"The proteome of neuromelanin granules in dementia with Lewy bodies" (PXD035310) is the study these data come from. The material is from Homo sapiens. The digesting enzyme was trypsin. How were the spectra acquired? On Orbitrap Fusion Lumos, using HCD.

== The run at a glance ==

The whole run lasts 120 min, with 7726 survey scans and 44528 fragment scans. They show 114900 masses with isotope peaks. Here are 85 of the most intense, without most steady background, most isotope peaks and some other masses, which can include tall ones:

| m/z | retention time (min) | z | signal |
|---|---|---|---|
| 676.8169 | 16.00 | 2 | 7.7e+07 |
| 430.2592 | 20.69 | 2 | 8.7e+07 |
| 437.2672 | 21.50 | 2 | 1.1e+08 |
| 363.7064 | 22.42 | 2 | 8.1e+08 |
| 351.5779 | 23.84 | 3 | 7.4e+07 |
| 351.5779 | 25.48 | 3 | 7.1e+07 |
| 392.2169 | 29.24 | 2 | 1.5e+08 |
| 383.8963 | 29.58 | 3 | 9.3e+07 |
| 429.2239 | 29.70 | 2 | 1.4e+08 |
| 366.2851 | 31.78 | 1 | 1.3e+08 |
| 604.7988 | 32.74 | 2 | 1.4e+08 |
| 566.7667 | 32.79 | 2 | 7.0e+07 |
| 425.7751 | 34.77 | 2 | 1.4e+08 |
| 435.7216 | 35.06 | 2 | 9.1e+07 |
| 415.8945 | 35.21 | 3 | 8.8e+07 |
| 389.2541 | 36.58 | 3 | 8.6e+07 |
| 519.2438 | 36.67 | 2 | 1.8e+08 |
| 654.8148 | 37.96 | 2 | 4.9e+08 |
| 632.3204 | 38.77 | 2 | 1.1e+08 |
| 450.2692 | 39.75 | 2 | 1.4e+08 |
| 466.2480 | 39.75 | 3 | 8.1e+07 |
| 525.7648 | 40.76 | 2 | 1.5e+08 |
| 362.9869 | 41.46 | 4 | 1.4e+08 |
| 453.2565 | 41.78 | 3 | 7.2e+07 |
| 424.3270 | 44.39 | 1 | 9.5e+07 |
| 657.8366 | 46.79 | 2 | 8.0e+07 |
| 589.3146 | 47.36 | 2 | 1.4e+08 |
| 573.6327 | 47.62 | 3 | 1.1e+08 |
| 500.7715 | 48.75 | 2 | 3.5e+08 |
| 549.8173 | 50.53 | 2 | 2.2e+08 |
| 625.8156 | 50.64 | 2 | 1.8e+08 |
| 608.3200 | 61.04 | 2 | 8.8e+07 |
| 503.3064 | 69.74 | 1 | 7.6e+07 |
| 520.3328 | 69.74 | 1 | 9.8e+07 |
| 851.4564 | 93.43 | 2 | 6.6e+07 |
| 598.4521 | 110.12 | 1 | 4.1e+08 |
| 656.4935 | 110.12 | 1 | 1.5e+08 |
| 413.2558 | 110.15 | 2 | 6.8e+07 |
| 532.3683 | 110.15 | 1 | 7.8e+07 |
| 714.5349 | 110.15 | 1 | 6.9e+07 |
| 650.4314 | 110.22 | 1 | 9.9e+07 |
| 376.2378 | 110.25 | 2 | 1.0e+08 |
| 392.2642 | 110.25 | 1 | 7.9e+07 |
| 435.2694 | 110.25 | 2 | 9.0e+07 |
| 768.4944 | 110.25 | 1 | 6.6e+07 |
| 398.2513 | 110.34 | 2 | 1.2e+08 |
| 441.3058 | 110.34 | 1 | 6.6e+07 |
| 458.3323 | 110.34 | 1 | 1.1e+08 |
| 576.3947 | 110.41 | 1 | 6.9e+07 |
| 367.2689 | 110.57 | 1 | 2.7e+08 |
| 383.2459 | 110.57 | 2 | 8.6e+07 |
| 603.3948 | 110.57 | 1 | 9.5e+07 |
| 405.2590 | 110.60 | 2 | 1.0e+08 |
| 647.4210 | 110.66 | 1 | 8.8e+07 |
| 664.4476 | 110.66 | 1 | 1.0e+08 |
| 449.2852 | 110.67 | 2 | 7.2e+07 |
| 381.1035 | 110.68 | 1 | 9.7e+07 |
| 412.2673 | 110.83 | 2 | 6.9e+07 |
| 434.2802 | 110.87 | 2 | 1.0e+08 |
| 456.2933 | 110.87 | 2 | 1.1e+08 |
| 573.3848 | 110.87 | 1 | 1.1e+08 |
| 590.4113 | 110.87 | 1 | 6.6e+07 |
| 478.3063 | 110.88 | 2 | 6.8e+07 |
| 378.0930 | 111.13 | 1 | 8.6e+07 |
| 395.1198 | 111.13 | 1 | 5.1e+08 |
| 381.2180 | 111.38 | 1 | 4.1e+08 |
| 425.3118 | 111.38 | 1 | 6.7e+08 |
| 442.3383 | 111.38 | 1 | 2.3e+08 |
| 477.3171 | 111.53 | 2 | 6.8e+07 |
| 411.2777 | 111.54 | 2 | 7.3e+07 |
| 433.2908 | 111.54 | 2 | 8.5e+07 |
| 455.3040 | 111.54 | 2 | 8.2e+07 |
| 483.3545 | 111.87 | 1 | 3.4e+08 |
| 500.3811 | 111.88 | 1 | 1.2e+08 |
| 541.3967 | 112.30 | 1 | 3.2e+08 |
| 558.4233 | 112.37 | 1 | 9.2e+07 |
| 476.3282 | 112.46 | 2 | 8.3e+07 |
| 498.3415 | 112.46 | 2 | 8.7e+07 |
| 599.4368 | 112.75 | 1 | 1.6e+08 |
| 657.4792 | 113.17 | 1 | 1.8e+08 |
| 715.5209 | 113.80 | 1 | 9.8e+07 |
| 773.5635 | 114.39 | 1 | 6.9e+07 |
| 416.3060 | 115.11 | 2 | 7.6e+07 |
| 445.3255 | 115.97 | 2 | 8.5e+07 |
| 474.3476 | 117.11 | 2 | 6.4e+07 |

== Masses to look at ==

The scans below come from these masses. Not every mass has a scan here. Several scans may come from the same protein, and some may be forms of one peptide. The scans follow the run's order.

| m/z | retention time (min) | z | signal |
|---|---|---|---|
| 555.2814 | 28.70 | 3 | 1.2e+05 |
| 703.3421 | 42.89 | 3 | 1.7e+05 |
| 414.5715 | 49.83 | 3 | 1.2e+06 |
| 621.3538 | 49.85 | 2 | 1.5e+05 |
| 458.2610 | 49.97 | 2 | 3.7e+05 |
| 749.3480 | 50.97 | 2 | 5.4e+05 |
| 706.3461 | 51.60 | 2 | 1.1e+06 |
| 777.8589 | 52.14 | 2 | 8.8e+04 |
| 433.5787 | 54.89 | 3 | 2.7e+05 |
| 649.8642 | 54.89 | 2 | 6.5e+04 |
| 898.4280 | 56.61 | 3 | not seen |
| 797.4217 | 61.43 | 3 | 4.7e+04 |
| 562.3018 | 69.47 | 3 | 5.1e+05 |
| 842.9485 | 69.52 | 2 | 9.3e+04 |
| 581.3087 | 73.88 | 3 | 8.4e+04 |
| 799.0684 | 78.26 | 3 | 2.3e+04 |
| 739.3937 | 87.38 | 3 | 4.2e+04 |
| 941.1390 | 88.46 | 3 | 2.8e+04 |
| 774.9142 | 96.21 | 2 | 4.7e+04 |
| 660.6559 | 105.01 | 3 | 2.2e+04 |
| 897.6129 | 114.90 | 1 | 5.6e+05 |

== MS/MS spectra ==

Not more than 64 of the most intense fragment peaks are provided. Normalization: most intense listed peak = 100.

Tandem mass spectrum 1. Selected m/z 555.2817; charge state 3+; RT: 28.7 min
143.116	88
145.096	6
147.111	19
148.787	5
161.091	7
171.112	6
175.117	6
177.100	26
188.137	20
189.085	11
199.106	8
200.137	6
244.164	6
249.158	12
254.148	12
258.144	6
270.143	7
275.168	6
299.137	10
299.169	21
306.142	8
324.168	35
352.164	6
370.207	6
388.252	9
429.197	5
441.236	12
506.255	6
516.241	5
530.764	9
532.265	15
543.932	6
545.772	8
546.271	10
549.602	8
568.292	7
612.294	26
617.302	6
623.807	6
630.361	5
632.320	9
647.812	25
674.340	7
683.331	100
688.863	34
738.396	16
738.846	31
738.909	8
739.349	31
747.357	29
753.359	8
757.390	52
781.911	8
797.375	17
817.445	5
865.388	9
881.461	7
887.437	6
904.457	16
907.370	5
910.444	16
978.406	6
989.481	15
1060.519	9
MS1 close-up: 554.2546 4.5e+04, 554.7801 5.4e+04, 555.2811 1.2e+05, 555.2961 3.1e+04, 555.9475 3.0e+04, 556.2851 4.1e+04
Call: [Carbamidomethyl]-LQAAYAGDKADDIQK
Match confidence: good, 85%
Protein: Spectrin beta chain, non-erythrocytic 1 (SPTBN1, Q01082)
Fragment assignments:
147.11,y1
275.17,y2
388.25,y3
989.48,y9
1060.52,y10
530.76,y10++
612.29,y11++
647.81,y12++
683.33,y13++
747.36,y14++
171.11,b1
299.17,b2
370.21,b3
258.14,y2-NH3
738.85,y14-NH3++
143.12,a1
549.60,parent-NH3+++
200.14,internal-KA
306.14,internal-AAY
739.35,y14-NH3++ isotope

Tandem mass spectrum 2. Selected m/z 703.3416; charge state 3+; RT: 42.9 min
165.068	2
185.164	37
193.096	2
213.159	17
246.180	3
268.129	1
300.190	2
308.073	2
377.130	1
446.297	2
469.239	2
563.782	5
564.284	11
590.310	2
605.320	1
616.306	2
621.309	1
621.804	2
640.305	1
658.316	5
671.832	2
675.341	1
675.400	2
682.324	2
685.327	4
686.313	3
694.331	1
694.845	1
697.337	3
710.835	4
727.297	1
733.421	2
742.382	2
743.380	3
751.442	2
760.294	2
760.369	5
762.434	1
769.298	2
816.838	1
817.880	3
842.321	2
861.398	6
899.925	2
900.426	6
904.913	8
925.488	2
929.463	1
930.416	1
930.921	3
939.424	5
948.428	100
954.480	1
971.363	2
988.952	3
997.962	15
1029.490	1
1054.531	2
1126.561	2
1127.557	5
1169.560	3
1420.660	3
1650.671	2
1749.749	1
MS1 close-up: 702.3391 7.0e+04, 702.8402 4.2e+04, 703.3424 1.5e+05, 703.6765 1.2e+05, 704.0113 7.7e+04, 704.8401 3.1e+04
Call: IVSSSDVGH[Carbamidomethyl]DEYSTQSLVK
Match confidence: good, 90%
Protein: Spectrin beta chain, non-erythrocytic 1 (SPTBN1, Q01082)
Fragment assignments:
246.18,y2
446.30,y4
675.40,y6
762.43,y7
925.49,y8
1054.53,y9
1169.56,y10
682.32,y11++
1420.66,y12
710.84,y12++
760.37,y13++
817.88,y14++
861.40,y15++
904.91,y16++
948.43,y17++
997.96,y18++
213.16,b2
300.19,b3
1749.75,b16
939.42,y17-H2O++
988.95,y18-H2O++
185.16,a2
697.34,parent-H2O+++
377.13,internal-SSSD

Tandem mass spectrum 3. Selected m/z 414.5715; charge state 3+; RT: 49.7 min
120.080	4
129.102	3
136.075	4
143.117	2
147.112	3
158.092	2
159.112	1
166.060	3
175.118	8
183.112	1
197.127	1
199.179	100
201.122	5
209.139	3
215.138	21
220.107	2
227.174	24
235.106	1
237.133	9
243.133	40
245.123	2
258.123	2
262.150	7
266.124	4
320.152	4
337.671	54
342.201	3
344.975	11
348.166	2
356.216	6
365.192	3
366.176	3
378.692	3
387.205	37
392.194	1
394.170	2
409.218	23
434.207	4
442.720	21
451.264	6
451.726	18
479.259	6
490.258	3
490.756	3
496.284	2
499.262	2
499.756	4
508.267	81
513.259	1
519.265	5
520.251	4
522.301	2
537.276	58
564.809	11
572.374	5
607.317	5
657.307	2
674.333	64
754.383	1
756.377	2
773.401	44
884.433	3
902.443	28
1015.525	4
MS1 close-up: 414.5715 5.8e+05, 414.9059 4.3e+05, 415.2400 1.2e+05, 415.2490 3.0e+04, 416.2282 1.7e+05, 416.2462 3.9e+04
Call: LILEVHQFSR
Match confidence: firm, 99%
Protein: Spectrin beta chain, non-erythrocytic 1 (SPTBN1, Q01082)
Fragment assignments:
175.12,y1
262.15,y2
409.22,y3
537.28,y4
674.33,y5
337.67,y5++
773.40,y6
387.21,y6++
902.44,y7
451.73,y7++
1015.53,y8
508.27,y8++
564.81,y9++
227.17,b2
158.09,y1-NH3
245.12,y2-NH3
392.19,y3-NH3
519.27,y4-H2O
520.25,y4-NH3
657.31,y5-NH3
756.38,y6-NH3
378.69,y6-NH3++
884.43,y7-H2O
442.72,y7-H2O++
499.26,y8-H2O++
499.76,y8-NH3++
199.18,a2
209.14,internal-VH-CO
215.14,internal-LE-CO
235.11,internal-FS
237.13,internal-VH
243.13,internal-LE
266.12,internal-HQ
342.20,internal-LEV
348.17,internal-EVH-H2O
356.22,internal-ILE
365.19,internal-VHQ
366.18,internal-EVH
479.26,internal-LEVH
120.08,F immonium

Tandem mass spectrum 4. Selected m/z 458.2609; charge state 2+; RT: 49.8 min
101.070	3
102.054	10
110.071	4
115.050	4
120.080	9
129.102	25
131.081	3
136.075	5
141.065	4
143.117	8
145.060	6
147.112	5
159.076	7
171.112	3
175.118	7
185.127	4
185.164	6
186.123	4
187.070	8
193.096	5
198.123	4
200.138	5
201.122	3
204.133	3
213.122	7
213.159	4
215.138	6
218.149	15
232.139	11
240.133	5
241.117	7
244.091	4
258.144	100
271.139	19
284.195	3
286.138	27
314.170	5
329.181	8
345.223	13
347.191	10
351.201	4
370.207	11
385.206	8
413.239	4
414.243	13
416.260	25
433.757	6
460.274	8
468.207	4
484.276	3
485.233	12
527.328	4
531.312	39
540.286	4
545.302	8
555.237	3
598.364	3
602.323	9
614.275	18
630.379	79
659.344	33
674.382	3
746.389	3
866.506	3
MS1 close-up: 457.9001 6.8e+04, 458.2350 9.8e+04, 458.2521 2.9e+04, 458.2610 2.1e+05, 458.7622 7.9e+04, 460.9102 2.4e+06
Call: [Carbamidomethyl]-DLVAIEAK
Match confidence: fair, 65%
Also possible: D[Carbamidomethyl]LVAIEAK (speculative, 5%)
Too few site-determining ions to place the modification firmly.
Protein: Spectrin beta chain, non-erythrocytic 1 (SPTBN1, Q01082), if the peptide is right
Fragment assignments (first sequence):
147.11,y1
218.15,y2
347.19,y3
460.27,y4
531.31,y5
630.38,y6
286.14,b2
385.21,b3
129.10,y1-H2O
200.14,y2-H2O
201.12,y2-NH3
329.18,y3-H2O
145.06,a1
258.14,a2
143.12,internal-VA-CO
171.11,internal-VA
185.13,internal-AI
185.16,internal-LV-CO
213.16,internal-LV
284.20,internal-LVA
314.17,internal-AIE
413.24,internal-VAIE
102.05,E immonium

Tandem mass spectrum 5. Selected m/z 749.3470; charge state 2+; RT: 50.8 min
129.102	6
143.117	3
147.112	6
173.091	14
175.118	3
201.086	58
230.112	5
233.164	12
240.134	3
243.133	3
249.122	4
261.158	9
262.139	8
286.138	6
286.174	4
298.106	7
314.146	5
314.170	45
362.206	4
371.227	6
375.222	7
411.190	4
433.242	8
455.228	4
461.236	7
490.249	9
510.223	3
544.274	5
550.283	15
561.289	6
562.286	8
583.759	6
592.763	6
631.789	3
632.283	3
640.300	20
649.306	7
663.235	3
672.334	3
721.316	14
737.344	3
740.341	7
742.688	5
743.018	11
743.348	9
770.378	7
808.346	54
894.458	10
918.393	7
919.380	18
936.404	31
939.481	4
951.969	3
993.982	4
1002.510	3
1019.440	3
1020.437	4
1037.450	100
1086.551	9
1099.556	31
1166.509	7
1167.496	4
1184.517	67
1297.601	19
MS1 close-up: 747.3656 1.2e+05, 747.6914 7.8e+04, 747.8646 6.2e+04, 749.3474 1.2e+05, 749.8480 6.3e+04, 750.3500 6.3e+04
Call: AELFTQSC[Carbamidomethyl]ADLDK
Match confidence: firm, 99%
Protein: Spectrin beta chain, non-erythrocytic 1 (SPTBN1, Q01082)
Fragment assignments:
147.11,y1
262.14,y2
375.22,y3
490.25,y4
561.29,y5
721.32,y6
808.35,y7
936.40,y8
1037.45,y9
1184.52,y10
592.76,y10++
1297.60,y11
649.31,y11++
201.09,b2
314.17,b3
461.24,b4
562.29,b5
129.10,y1-H2O
918.39,y8-H2O
1019.44,y9-H2O
510.22,y9-H2O++
1166.51,y10-H2O
1167.50,y10-NH3
583.76,y10-H2O++
640.30,y11-H2O++
544.27,b5-H2O
672.33,b6-H2O
173.09,a2
286.17,a3
433.24,a4
740.34,parent-H2O++
230.11,internal-TQ
233.16,internal-LF-CO
243.13,internal-EL
249.12,internal-FT
261.16,internal-LF
362.21,internal-LFT
1020.44,y9-H2O isotope

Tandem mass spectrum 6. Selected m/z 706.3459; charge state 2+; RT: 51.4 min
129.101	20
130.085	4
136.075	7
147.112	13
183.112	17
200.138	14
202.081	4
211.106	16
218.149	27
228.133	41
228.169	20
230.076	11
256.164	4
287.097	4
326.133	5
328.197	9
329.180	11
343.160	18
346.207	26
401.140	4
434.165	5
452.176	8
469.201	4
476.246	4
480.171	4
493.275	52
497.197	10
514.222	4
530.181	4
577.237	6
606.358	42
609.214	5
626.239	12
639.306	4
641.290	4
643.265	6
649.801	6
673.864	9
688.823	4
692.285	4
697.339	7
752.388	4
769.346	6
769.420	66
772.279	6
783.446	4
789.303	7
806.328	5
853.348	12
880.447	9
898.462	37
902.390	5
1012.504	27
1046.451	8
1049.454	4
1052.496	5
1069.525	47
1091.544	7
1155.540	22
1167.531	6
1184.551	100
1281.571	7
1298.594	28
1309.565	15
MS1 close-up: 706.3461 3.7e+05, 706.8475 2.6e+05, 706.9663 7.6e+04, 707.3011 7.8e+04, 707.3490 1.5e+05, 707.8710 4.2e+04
Call: LNDGNEYLFQAK
Match confidence: firm, 99%
Protein: Spectrin beta chain, non-erythrocytic 1 (SPTBN1, Q01082)
Fragment assignments:
147.11,y1
218.15,y2
346.21,y3
493.28,y4
606.36,y5
769.42,y6
898.46,y7
1012.50,y8
1069.53,y9
1184.55,y10
1298.59,y11
649.80,y11++
228.13,b2
343.16,b3
514.22,b5
643.27,b6
806.33,b7
129.10,y1-H2O
130.09,y1-NH3
328.20,y3-H2O
329.18,y3-NH3
476.25,y4-NH3
752.39,y6-NH3
880.45,y7-H2O
1052.50,y9-NH3
1167.53,y10-NH3
1281.57,y11-NH3
641.29,y11-NH3++
211.11,b2-NH3
326.13,b3-NH3
497.20,b5-NH3
626.24,b6-NH3
789.30,b7-NH3
902.39,b8-NH3
1049.45,b9-NH3
200.14,a2
697.34,parent-H2O++
202.08,internal-ND-CO
230.08,internal-ND
287.10,internal-NDG
401.14,internal-NDGN
136.08,Y immonium

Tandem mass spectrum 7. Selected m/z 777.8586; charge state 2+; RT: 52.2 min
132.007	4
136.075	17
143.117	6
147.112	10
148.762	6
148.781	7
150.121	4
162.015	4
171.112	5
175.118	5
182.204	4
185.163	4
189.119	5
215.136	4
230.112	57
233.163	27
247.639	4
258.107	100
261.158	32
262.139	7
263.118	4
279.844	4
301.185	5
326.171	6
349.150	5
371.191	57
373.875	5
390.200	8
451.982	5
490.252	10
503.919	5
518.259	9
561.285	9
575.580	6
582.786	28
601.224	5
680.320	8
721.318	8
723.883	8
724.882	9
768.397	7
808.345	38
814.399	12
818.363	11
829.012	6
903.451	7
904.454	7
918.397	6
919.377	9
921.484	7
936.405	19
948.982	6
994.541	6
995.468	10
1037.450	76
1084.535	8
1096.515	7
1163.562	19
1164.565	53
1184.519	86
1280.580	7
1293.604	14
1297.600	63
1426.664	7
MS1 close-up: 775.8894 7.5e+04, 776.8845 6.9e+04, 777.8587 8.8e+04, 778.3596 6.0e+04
Compared with scan 5, this peptide measures about 57.02 Da heavier. Shared peaks include that scan's y4, y5, y6, y7, y8, y9, y10 and y11. Shifted by that mass: that scan's b2 to 258.11, b3 to 371.19, b4 to 518.26.
Call: [Carbamidomethyl]-AELFTQSC[Carbamidomethyl]ADLDK
Match confidence: fair, 65%
Also possible: AE[Carbamidomethyl]LFTQSC[Carbamidomethyl]ADLDK (speculative, 5%)
Too few site-determining ions to place the modification firmly.
Protein: Spectrin beta chain, non-erythrocytic 1 (SPTBN1, Q01082), if the peptide is right
Fragment assignments (first sequence):
147.11,y1
262.14,y2
490.25,y4
561.29,y5
721.32,y6
808.35,y7
936.41,y8
1037.45,y9
1184.52,y10
1297.60,y11
258.11,b2
371.19,b3
518.26,b4
918.40,y8-H2O
919.38,y8-NH3
1280.58,y11-NH3
230.11,a2
233.16,internal-LF-CO
261.16,internal-LF
390.20,internal-ELF

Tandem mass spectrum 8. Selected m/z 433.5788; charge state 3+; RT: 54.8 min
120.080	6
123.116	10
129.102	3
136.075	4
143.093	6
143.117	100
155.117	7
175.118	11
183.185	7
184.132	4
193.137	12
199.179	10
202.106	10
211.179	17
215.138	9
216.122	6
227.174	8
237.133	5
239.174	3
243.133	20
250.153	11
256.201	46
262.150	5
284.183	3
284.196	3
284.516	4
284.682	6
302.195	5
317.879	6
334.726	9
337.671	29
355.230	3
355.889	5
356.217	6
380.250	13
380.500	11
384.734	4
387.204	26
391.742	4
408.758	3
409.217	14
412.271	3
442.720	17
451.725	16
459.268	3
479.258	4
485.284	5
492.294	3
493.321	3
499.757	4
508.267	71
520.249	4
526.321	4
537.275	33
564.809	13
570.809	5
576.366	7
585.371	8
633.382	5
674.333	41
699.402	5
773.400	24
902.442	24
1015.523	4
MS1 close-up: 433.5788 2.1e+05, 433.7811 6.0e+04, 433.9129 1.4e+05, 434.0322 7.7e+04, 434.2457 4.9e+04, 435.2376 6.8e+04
Relative to scan 3, this peptide measures about 57.02 Da heavier. The peaks in common include scan 3's y5++, y6, y6++, y7, y7++, y8, y8++ and y9++. Shifted by that mass: that scan's b2 to 284.20.
Call: [Carbamidomethyl]-LILEVHQFSR
Match confidence: good, 85%
Protein: Spectrin beta chain, non-erythrocytic 1 (SPTBN1, Q01082)
Fragment assignments:
175.12,y1
262.15,y2
409.22,y3
537.28,y4
674.33,y5
337.67,y5++
773.40,y6
387.20,y6++
902.44,y7
451.73,y7++
1015.52,y8
508.27,y8++
564.81,y9++
284.20,b2
526.32,b4
520.25,y4-NH3
442.72,y7-H2O++
499.76,y8-NH3++
143.12,a1
256.20,a2
199.18,internal-IL-CO
215.14,internal-LE-CO
227.17,internal-IL
237.13,internal-VH
243.13,internal-LE
356.22,internal-ILE
479.26,internal-LEVH
120.08,F immonium

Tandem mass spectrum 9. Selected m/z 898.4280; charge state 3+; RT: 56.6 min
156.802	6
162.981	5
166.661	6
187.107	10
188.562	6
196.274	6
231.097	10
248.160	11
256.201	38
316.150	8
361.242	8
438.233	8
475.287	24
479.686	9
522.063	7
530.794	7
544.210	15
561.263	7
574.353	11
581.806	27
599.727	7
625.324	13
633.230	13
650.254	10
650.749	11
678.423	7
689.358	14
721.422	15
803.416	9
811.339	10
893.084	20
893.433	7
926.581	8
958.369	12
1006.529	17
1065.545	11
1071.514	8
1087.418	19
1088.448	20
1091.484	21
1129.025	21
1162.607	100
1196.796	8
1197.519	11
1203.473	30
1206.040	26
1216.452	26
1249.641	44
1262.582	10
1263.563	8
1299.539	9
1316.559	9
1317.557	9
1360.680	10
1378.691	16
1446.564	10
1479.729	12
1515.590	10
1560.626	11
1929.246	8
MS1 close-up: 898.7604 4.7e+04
Call: [Carbamidomethyl]-LLTQHENIKNEIDNYEEDYQK
Match confidence: speculative, 25%
Also possible: LLTQH[Carbamidomethyl]ENIKNEIDNYEEDYQK (speculative, 5%)
Too few site-determining ions to place the modification firmly.
Protein: Spectrin beta chain, non-erythrocytic 1 (SPTBN1, Q01082), if the peptide is right
Fragment assignments (first sequence):
438.23,y3
811.34,y6
1088.45,y8
1203.47,y9
1316.56,y10
1006.53,b8
689.36,b11++
803.42,b13++
1299.54,y10-NH3
1360.68,b11-NH3
256.20,a2
1317.56,y10 isotope

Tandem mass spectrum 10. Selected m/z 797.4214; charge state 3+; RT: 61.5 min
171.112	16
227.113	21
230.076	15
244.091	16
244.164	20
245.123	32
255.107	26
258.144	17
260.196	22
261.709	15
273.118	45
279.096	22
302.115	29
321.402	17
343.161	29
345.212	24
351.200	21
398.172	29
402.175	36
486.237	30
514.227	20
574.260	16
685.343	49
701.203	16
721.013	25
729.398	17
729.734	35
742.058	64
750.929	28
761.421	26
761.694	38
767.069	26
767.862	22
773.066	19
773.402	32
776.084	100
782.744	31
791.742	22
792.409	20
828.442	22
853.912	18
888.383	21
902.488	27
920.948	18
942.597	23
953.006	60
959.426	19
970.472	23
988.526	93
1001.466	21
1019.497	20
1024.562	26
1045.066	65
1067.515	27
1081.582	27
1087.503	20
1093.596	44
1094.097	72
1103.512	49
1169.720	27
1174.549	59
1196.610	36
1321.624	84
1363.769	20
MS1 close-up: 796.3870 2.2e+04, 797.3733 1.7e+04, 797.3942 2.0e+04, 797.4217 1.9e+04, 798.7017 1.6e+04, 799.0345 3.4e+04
Call: [Carbamidomethyl]-M[Oxidation]PLATSTDHGHNLQTVQLLIK
Match confidence: good, 85%
Protein: Spectrin beta chain, non-erythrocytic 1 (SPTBN1, Q01082)
Fragment assignments:
260.20,y2
942.60,y8
1169.72,y10
750.93,y13++
902.49,y16++
953.01,y17++
988.53,y18++
1045.07,y19++
1093.60,y20++
729.40,y20+++
302.12,b2
486.24,b4
514.23,b9++
351.20,b3-CH4SO
776.08,parent-CH4SO+++
791.74,parent-NH3+++
729.73,y20+++ isotope
1094.10,y20++ isotope

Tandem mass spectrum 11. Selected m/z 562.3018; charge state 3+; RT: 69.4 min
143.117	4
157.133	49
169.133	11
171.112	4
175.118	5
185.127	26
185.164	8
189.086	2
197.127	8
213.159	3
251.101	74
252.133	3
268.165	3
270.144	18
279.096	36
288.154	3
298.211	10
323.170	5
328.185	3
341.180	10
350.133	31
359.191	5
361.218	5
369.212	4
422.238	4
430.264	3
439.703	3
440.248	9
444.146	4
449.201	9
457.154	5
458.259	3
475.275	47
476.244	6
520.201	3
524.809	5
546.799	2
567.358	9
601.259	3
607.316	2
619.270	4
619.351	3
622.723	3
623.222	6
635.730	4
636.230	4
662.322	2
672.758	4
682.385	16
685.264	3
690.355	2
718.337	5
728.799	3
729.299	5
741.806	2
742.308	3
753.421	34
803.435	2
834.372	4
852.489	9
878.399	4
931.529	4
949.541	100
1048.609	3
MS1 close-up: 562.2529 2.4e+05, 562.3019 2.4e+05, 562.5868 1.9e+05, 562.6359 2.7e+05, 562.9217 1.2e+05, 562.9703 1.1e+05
Call: DYAVSTVPVADGLHLK
Match confidence: firm, 99%
Protein: N(G),N(G)-dimethylarginine dimethylaminohydrolase 1 (DDAH1, O94760)
Fragment assignments:
567.36,y5
682.39,y6
753.42,y7
852.49,y8
949.54,y9
475.28,y9++
1048.61,y10
524.81,y10++
279.10,b2
350.13,b3
449.20,b4
931.53,y9-H2O
619.27,b6-H2O
718.34,b7-H2O
251.10,a2
143.12,internal-AV-CO
169.13,internal-VP-CO
171.11,internal-AV
189.09,internal-ST
197.13,internal-VP
268.17,internal-PVA
270.14,internal-VST-H2O
288.15,internal-VST
359.19,internal-AVST

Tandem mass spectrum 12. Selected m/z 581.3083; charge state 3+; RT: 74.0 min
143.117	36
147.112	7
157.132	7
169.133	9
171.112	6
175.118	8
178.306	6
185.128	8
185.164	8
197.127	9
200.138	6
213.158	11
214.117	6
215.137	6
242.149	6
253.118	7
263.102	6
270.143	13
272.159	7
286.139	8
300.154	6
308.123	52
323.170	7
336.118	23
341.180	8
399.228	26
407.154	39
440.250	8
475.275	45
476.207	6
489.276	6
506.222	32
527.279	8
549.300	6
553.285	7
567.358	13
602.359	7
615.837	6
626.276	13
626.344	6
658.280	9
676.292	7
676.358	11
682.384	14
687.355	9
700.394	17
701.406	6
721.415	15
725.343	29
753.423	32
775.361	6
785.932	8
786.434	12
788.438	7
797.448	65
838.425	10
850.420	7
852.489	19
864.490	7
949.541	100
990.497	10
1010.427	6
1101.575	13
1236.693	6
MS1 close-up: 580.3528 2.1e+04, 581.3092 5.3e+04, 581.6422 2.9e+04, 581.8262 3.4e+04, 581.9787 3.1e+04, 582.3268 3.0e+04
Relative to scan 11, this peptide measures about 57.02 Da heavier. Shared peaks include that scan's y5, y6, y7, y8, y9 and y9++. Shifted by that mass: that scan's b2 to 336.12, b3 to 407.15, b4 to 506.22.
Call: [Carbamidomethyl]-DYAVSTVPVADGLHLK
Match confidence: fair, 70%
Protein: N(G),N(G)-dimethylarginine dimethylaminohydrolase 1 (DDAH1, O94760), if the peptide is right
Fragment assignments:
147.11,y1
567.36,y5
682.38,y6
753.42,y7
852.49,y8
949.54,y9
475.28,y9++
1236.69,y12
336.12,b2
407.15,b3
506.22,b4
676.29,b6-H2O
775.36,b7-H2O
308.12,a2
143.12,internal-AV-CO
169.13,internal-VP-CO
171.11,internal-AV
197.13,internal-VP
286.14,internal-VAD

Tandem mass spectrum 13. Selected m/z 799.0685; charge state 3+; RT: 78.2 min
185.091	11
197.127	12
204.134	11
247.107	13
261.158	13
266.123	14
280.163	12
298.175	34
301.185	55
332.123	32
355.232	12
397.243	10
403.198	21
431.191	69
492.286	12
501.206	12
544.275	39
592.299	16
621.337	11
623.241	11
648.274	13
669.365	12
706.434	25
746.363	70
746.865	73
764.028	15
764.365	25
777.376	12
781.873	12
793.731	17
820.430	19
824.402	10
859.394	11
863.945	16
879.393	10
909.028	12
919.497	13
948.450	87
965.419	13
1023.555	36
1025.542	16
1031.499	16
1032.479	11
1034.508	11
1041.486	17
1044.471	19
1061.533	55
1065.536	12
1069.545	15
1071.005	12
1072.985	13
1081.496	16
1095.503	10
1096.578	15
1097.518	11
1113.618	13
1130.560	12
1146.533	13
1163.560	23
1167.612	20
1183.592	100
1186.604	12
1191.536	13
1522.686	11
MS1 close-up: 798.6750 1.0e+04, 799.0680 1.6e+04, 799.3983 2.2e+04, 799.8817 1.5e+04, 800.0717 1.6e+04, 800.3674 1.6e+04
Call: HQILEQAVEDYAETVH[Carbamidomethyl]QLSK
Match confidence: speculative, 25%
Also possible: HQILEQAVEDYAETVHQLSK[Carbamidomethyl] (speculative, 15%)
Too few site-determining ions to place the modification firmly.
Protein: Spectrin beta chain, non-erythrocytic 1 (SPTBN1, Q01082), if the peptide is right
Fragment assignments (first sequence):
669.37,y5
1065.54,y18++
266.12,b2
492.29,b4
621.34,b5
820.43,b7
919.50,b8
1163.56,b10
1031.50,b9-NH3
1146.53,b10-NH3

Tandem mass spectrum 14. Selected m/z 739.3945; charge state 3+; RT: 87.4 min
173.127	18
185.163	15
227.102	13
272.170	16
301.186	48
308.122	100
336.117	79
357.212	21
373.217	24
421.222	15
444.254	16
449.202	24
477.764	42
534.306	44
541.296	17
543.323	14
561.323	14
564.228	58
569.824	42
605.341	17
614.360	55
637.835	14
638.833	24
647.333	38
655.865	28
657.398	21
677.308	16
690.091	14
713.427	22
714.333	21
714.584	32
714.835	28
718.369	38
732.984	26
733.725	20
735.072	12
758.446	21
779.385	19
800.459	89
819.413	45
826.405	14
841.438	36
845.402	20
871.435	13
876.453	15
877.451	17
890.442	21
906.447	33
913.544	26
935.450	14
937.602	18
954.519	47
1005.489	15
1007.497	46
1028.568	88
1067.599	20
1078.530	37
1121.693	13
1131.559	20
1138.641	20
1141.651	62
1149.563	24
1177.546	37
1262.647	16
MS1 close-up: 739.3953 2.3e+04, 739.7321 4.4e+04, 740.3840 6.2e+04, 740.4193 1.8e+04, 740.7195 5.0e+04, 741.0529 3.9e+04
Call: unknown

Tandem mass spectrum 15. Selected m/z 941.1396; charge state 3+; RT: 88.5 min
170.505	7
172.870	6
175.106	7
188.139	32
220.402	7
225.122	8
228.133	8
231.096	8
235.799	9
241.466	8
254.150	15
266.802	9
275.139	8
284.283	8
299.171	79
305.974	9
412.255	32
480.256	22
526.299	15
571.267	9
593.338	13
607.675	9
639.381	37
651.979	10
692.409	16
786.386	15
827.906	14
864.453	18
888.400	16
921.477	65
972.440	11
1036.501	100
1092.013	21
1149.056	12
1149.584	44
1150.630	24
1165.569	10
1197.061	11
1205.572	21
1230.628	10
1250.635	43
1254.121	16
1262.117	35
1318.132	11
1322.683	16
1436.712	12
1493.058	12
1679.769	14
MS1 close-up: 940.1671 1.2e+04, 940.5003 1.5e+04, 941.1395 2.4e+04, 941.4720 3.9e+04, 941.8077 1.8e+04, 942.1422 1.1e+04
Call: [Carbamidomethyl]-LQLNIVEM[Oxidation]KDENATLDGGDVLFTGR
Match confidence: fair, 70%
Protein: N(G),N(G)-dimethylarginine dimethylaminohydrolase 1 (DDAH1, O94760), if the peptide is right
Fragment assignments:
480.26,y4
593.34,y5
692.41,y6
864.45,y8
921.48,y9
1036.50,y10
1149.58,y11
1250.64,y12
1679.77,y16
1092.01,y20++
1205.57,y22++
1262.12,y23++
299.17,b2
412.26,b3
526.30,b4
639.38,b5
786.39,b13++
1197.06,y22-NH3++
1322.68,b11-CH4SO
827.91,b14-H2O++
228.13,internal-LN

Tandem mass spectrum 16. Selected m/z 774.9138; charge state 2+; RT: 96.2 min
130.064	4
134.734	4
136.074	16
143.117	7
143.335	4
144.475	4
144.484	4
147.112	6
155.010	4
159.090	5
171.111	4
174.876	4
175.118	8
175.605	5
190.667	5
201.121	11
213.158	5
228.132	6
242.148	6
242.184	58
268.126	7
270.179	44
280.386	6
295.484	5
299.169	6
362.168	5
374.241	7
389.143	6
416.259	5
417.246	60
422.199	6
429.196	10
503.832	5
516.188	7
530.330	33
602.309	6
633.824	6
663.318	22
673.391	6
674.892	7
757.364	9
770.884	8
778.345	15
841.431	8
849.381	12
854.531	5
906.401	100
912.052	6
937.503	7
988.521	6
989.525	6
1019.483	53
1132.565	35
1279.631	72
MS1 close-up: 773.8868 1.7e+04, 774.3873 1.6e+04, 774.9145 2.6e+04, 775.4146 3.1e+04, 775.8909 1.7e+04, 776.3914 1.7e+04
Call: [Carbamidomethyl]-VLFLLGADGGC[Carbamidomethyl]ITR
Match confidence: fair, 65%
Protein: NADH-ubiquinone oxidoreductase 75 kDa subunit, mitochondrial (NDUFS1, P28331), if the peptide is right
Fragment assignments:
175.12,y1
663.32,y6
778.35,y7
849.38,y8
906.40,y9
1019.48,y10
1132.57,y11
1279.63,y12
270.18,b2
417.25,b3
530.33,b4
242.18,a2
143.12,internal-LG-CO
171.11,internal-LG
242.15,internal-LGA
374.24,internal-LFL

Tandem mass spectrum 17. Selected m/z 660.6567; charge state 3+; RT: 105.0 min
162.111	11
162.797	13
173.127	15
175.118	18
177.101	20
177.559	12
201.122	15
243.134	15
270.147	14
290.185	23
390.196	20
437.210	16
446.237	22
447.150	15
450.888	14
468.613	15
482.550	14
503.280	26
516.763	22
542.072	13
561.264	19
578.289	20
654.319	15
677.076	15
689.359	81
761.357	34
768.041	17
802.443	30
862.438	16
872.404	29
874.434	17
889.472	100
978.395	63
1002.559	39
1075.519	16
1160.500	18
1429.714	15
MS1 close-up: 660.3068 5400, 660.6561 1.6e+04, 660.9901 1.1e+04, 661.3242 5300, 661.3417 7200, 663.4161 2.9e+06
Call: [Carbamidomethyl]-FLQDC[Carbamidomethyl]QELSLWINEK
Match confidence: fair, 75%
Protein: Spectrin beta chain, non-erythrocytic 1 (SPTBN1, Q01082), if the peptide is right
Fragment assignments:
390.20,y3
503.28,y4
689.36,y5
802.44,y6
889.47,y7
1002.56,y8
446.24,b3
561.26,b4
978.40,b7
1160.50,b9-H2O
177.10,a1
290.19,a2
173.13,internal-LS-CO
201.12,internal-LS
243.13,internal-EL

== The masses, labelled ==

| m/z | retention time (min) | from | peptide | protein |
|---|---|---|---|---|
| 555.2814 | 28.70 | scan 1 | [Carbamidomethyl]-LQAAYAGDKADDIQK | SPTBN1 |
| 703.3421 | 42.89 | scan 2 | IVSSSDVGH[Carbamidomethyl]DEYSTQSLVK | SPTBN1 |
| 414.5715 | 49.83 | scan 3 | LILEVHQFSR | SPTBN1 |
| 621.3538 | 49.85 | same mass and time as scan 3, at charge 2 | LILEVHQFSR | SPTBN1 |
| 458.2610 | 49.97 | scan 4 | [Carbamidomethyl]-DLVAIEAK (uncertain) | SPTBN1, if the peptide is right |
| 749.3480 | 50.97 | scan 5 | AELFTQSC[Carbamidomethyl]ADLDK | SPTBN1 |
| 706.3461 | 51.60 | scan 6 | LNDGNEYLFQAK | SPTBN1 |
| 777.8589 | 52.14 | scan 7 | [Carbamidomethyl]-AELFTQSC[Carbamidomethyl]ADLDK (uncertain) | SPTBN1, if the peptide is right |
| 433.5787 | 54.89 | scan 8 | [Carbamidomethyl]-LILEVHQFSR | SPTBN1 |
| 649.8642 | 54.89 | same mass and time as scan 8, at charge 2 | [Carbamidomethyl]-LILEVHQFSR | SPTBN1 |
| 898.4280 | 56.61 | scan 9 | [Carbamidomethyl]-LLTQHENIKNEIDNYEEDYQK (only a guess) | SPTBN1, if the peptide is right |
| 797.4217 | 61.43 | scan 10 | [Carbamidomethyl]-M[Oxidation]PLATSTDHGHNLQTVQLLIK | SPTBN1 |
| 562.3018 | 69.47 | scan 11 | DYAVSTVPVADGLHLK | DDAH1 |
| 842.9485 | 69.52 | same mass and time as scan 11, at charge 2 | DYAVSTVPVADGLHLK | DDAH1 |
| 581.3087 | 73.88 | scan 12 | [Carbamidomethyl]-DYAVSTVPVADGLHLK (uncertain) | DDAH1, if the peptide is right |
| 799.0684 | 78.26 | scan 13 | HQILEQAVEDYAETVH[Carbamidomethyl]QLSK (only a guess) | SPTBN1, if the peptide is right |
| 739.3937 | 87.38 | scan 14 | unknown | - |
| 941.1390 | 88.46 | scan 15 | [Carbamidomethyl]-LQLNIVEM[Oxidation]KDENATLDGGDVLFTGR (uncertain) | DDAH1, if the peptide is right |
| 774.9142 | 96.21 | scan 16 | [Carbamidomethyl]-VLFLLGADGGC[Carbamidomethyl]ITR (uncertain) | NDUFS1, if the peptide is right |
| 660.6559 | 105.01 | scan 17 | [Carbamidomethyl]-FLQDC[Carbamidomethyl]QELSLWINEK (uncertain) | SPTBN1, if the peptide is right |
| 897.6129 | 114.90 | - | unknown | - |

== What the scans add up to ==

- Scans 1, 2, 3, 5, 6, 8 and 10: 6 peptides of Spectrin beta chain, non-erythrocytic 1 (SPTBN1, Q01082). These scans cover residues 766-784, 1382-1394, 1505-1525, 1870-1884, 2015-2024 and 2279-2290 of its 2364 residues. Scans 4, 7, 9, 13 and 17 may belong here too.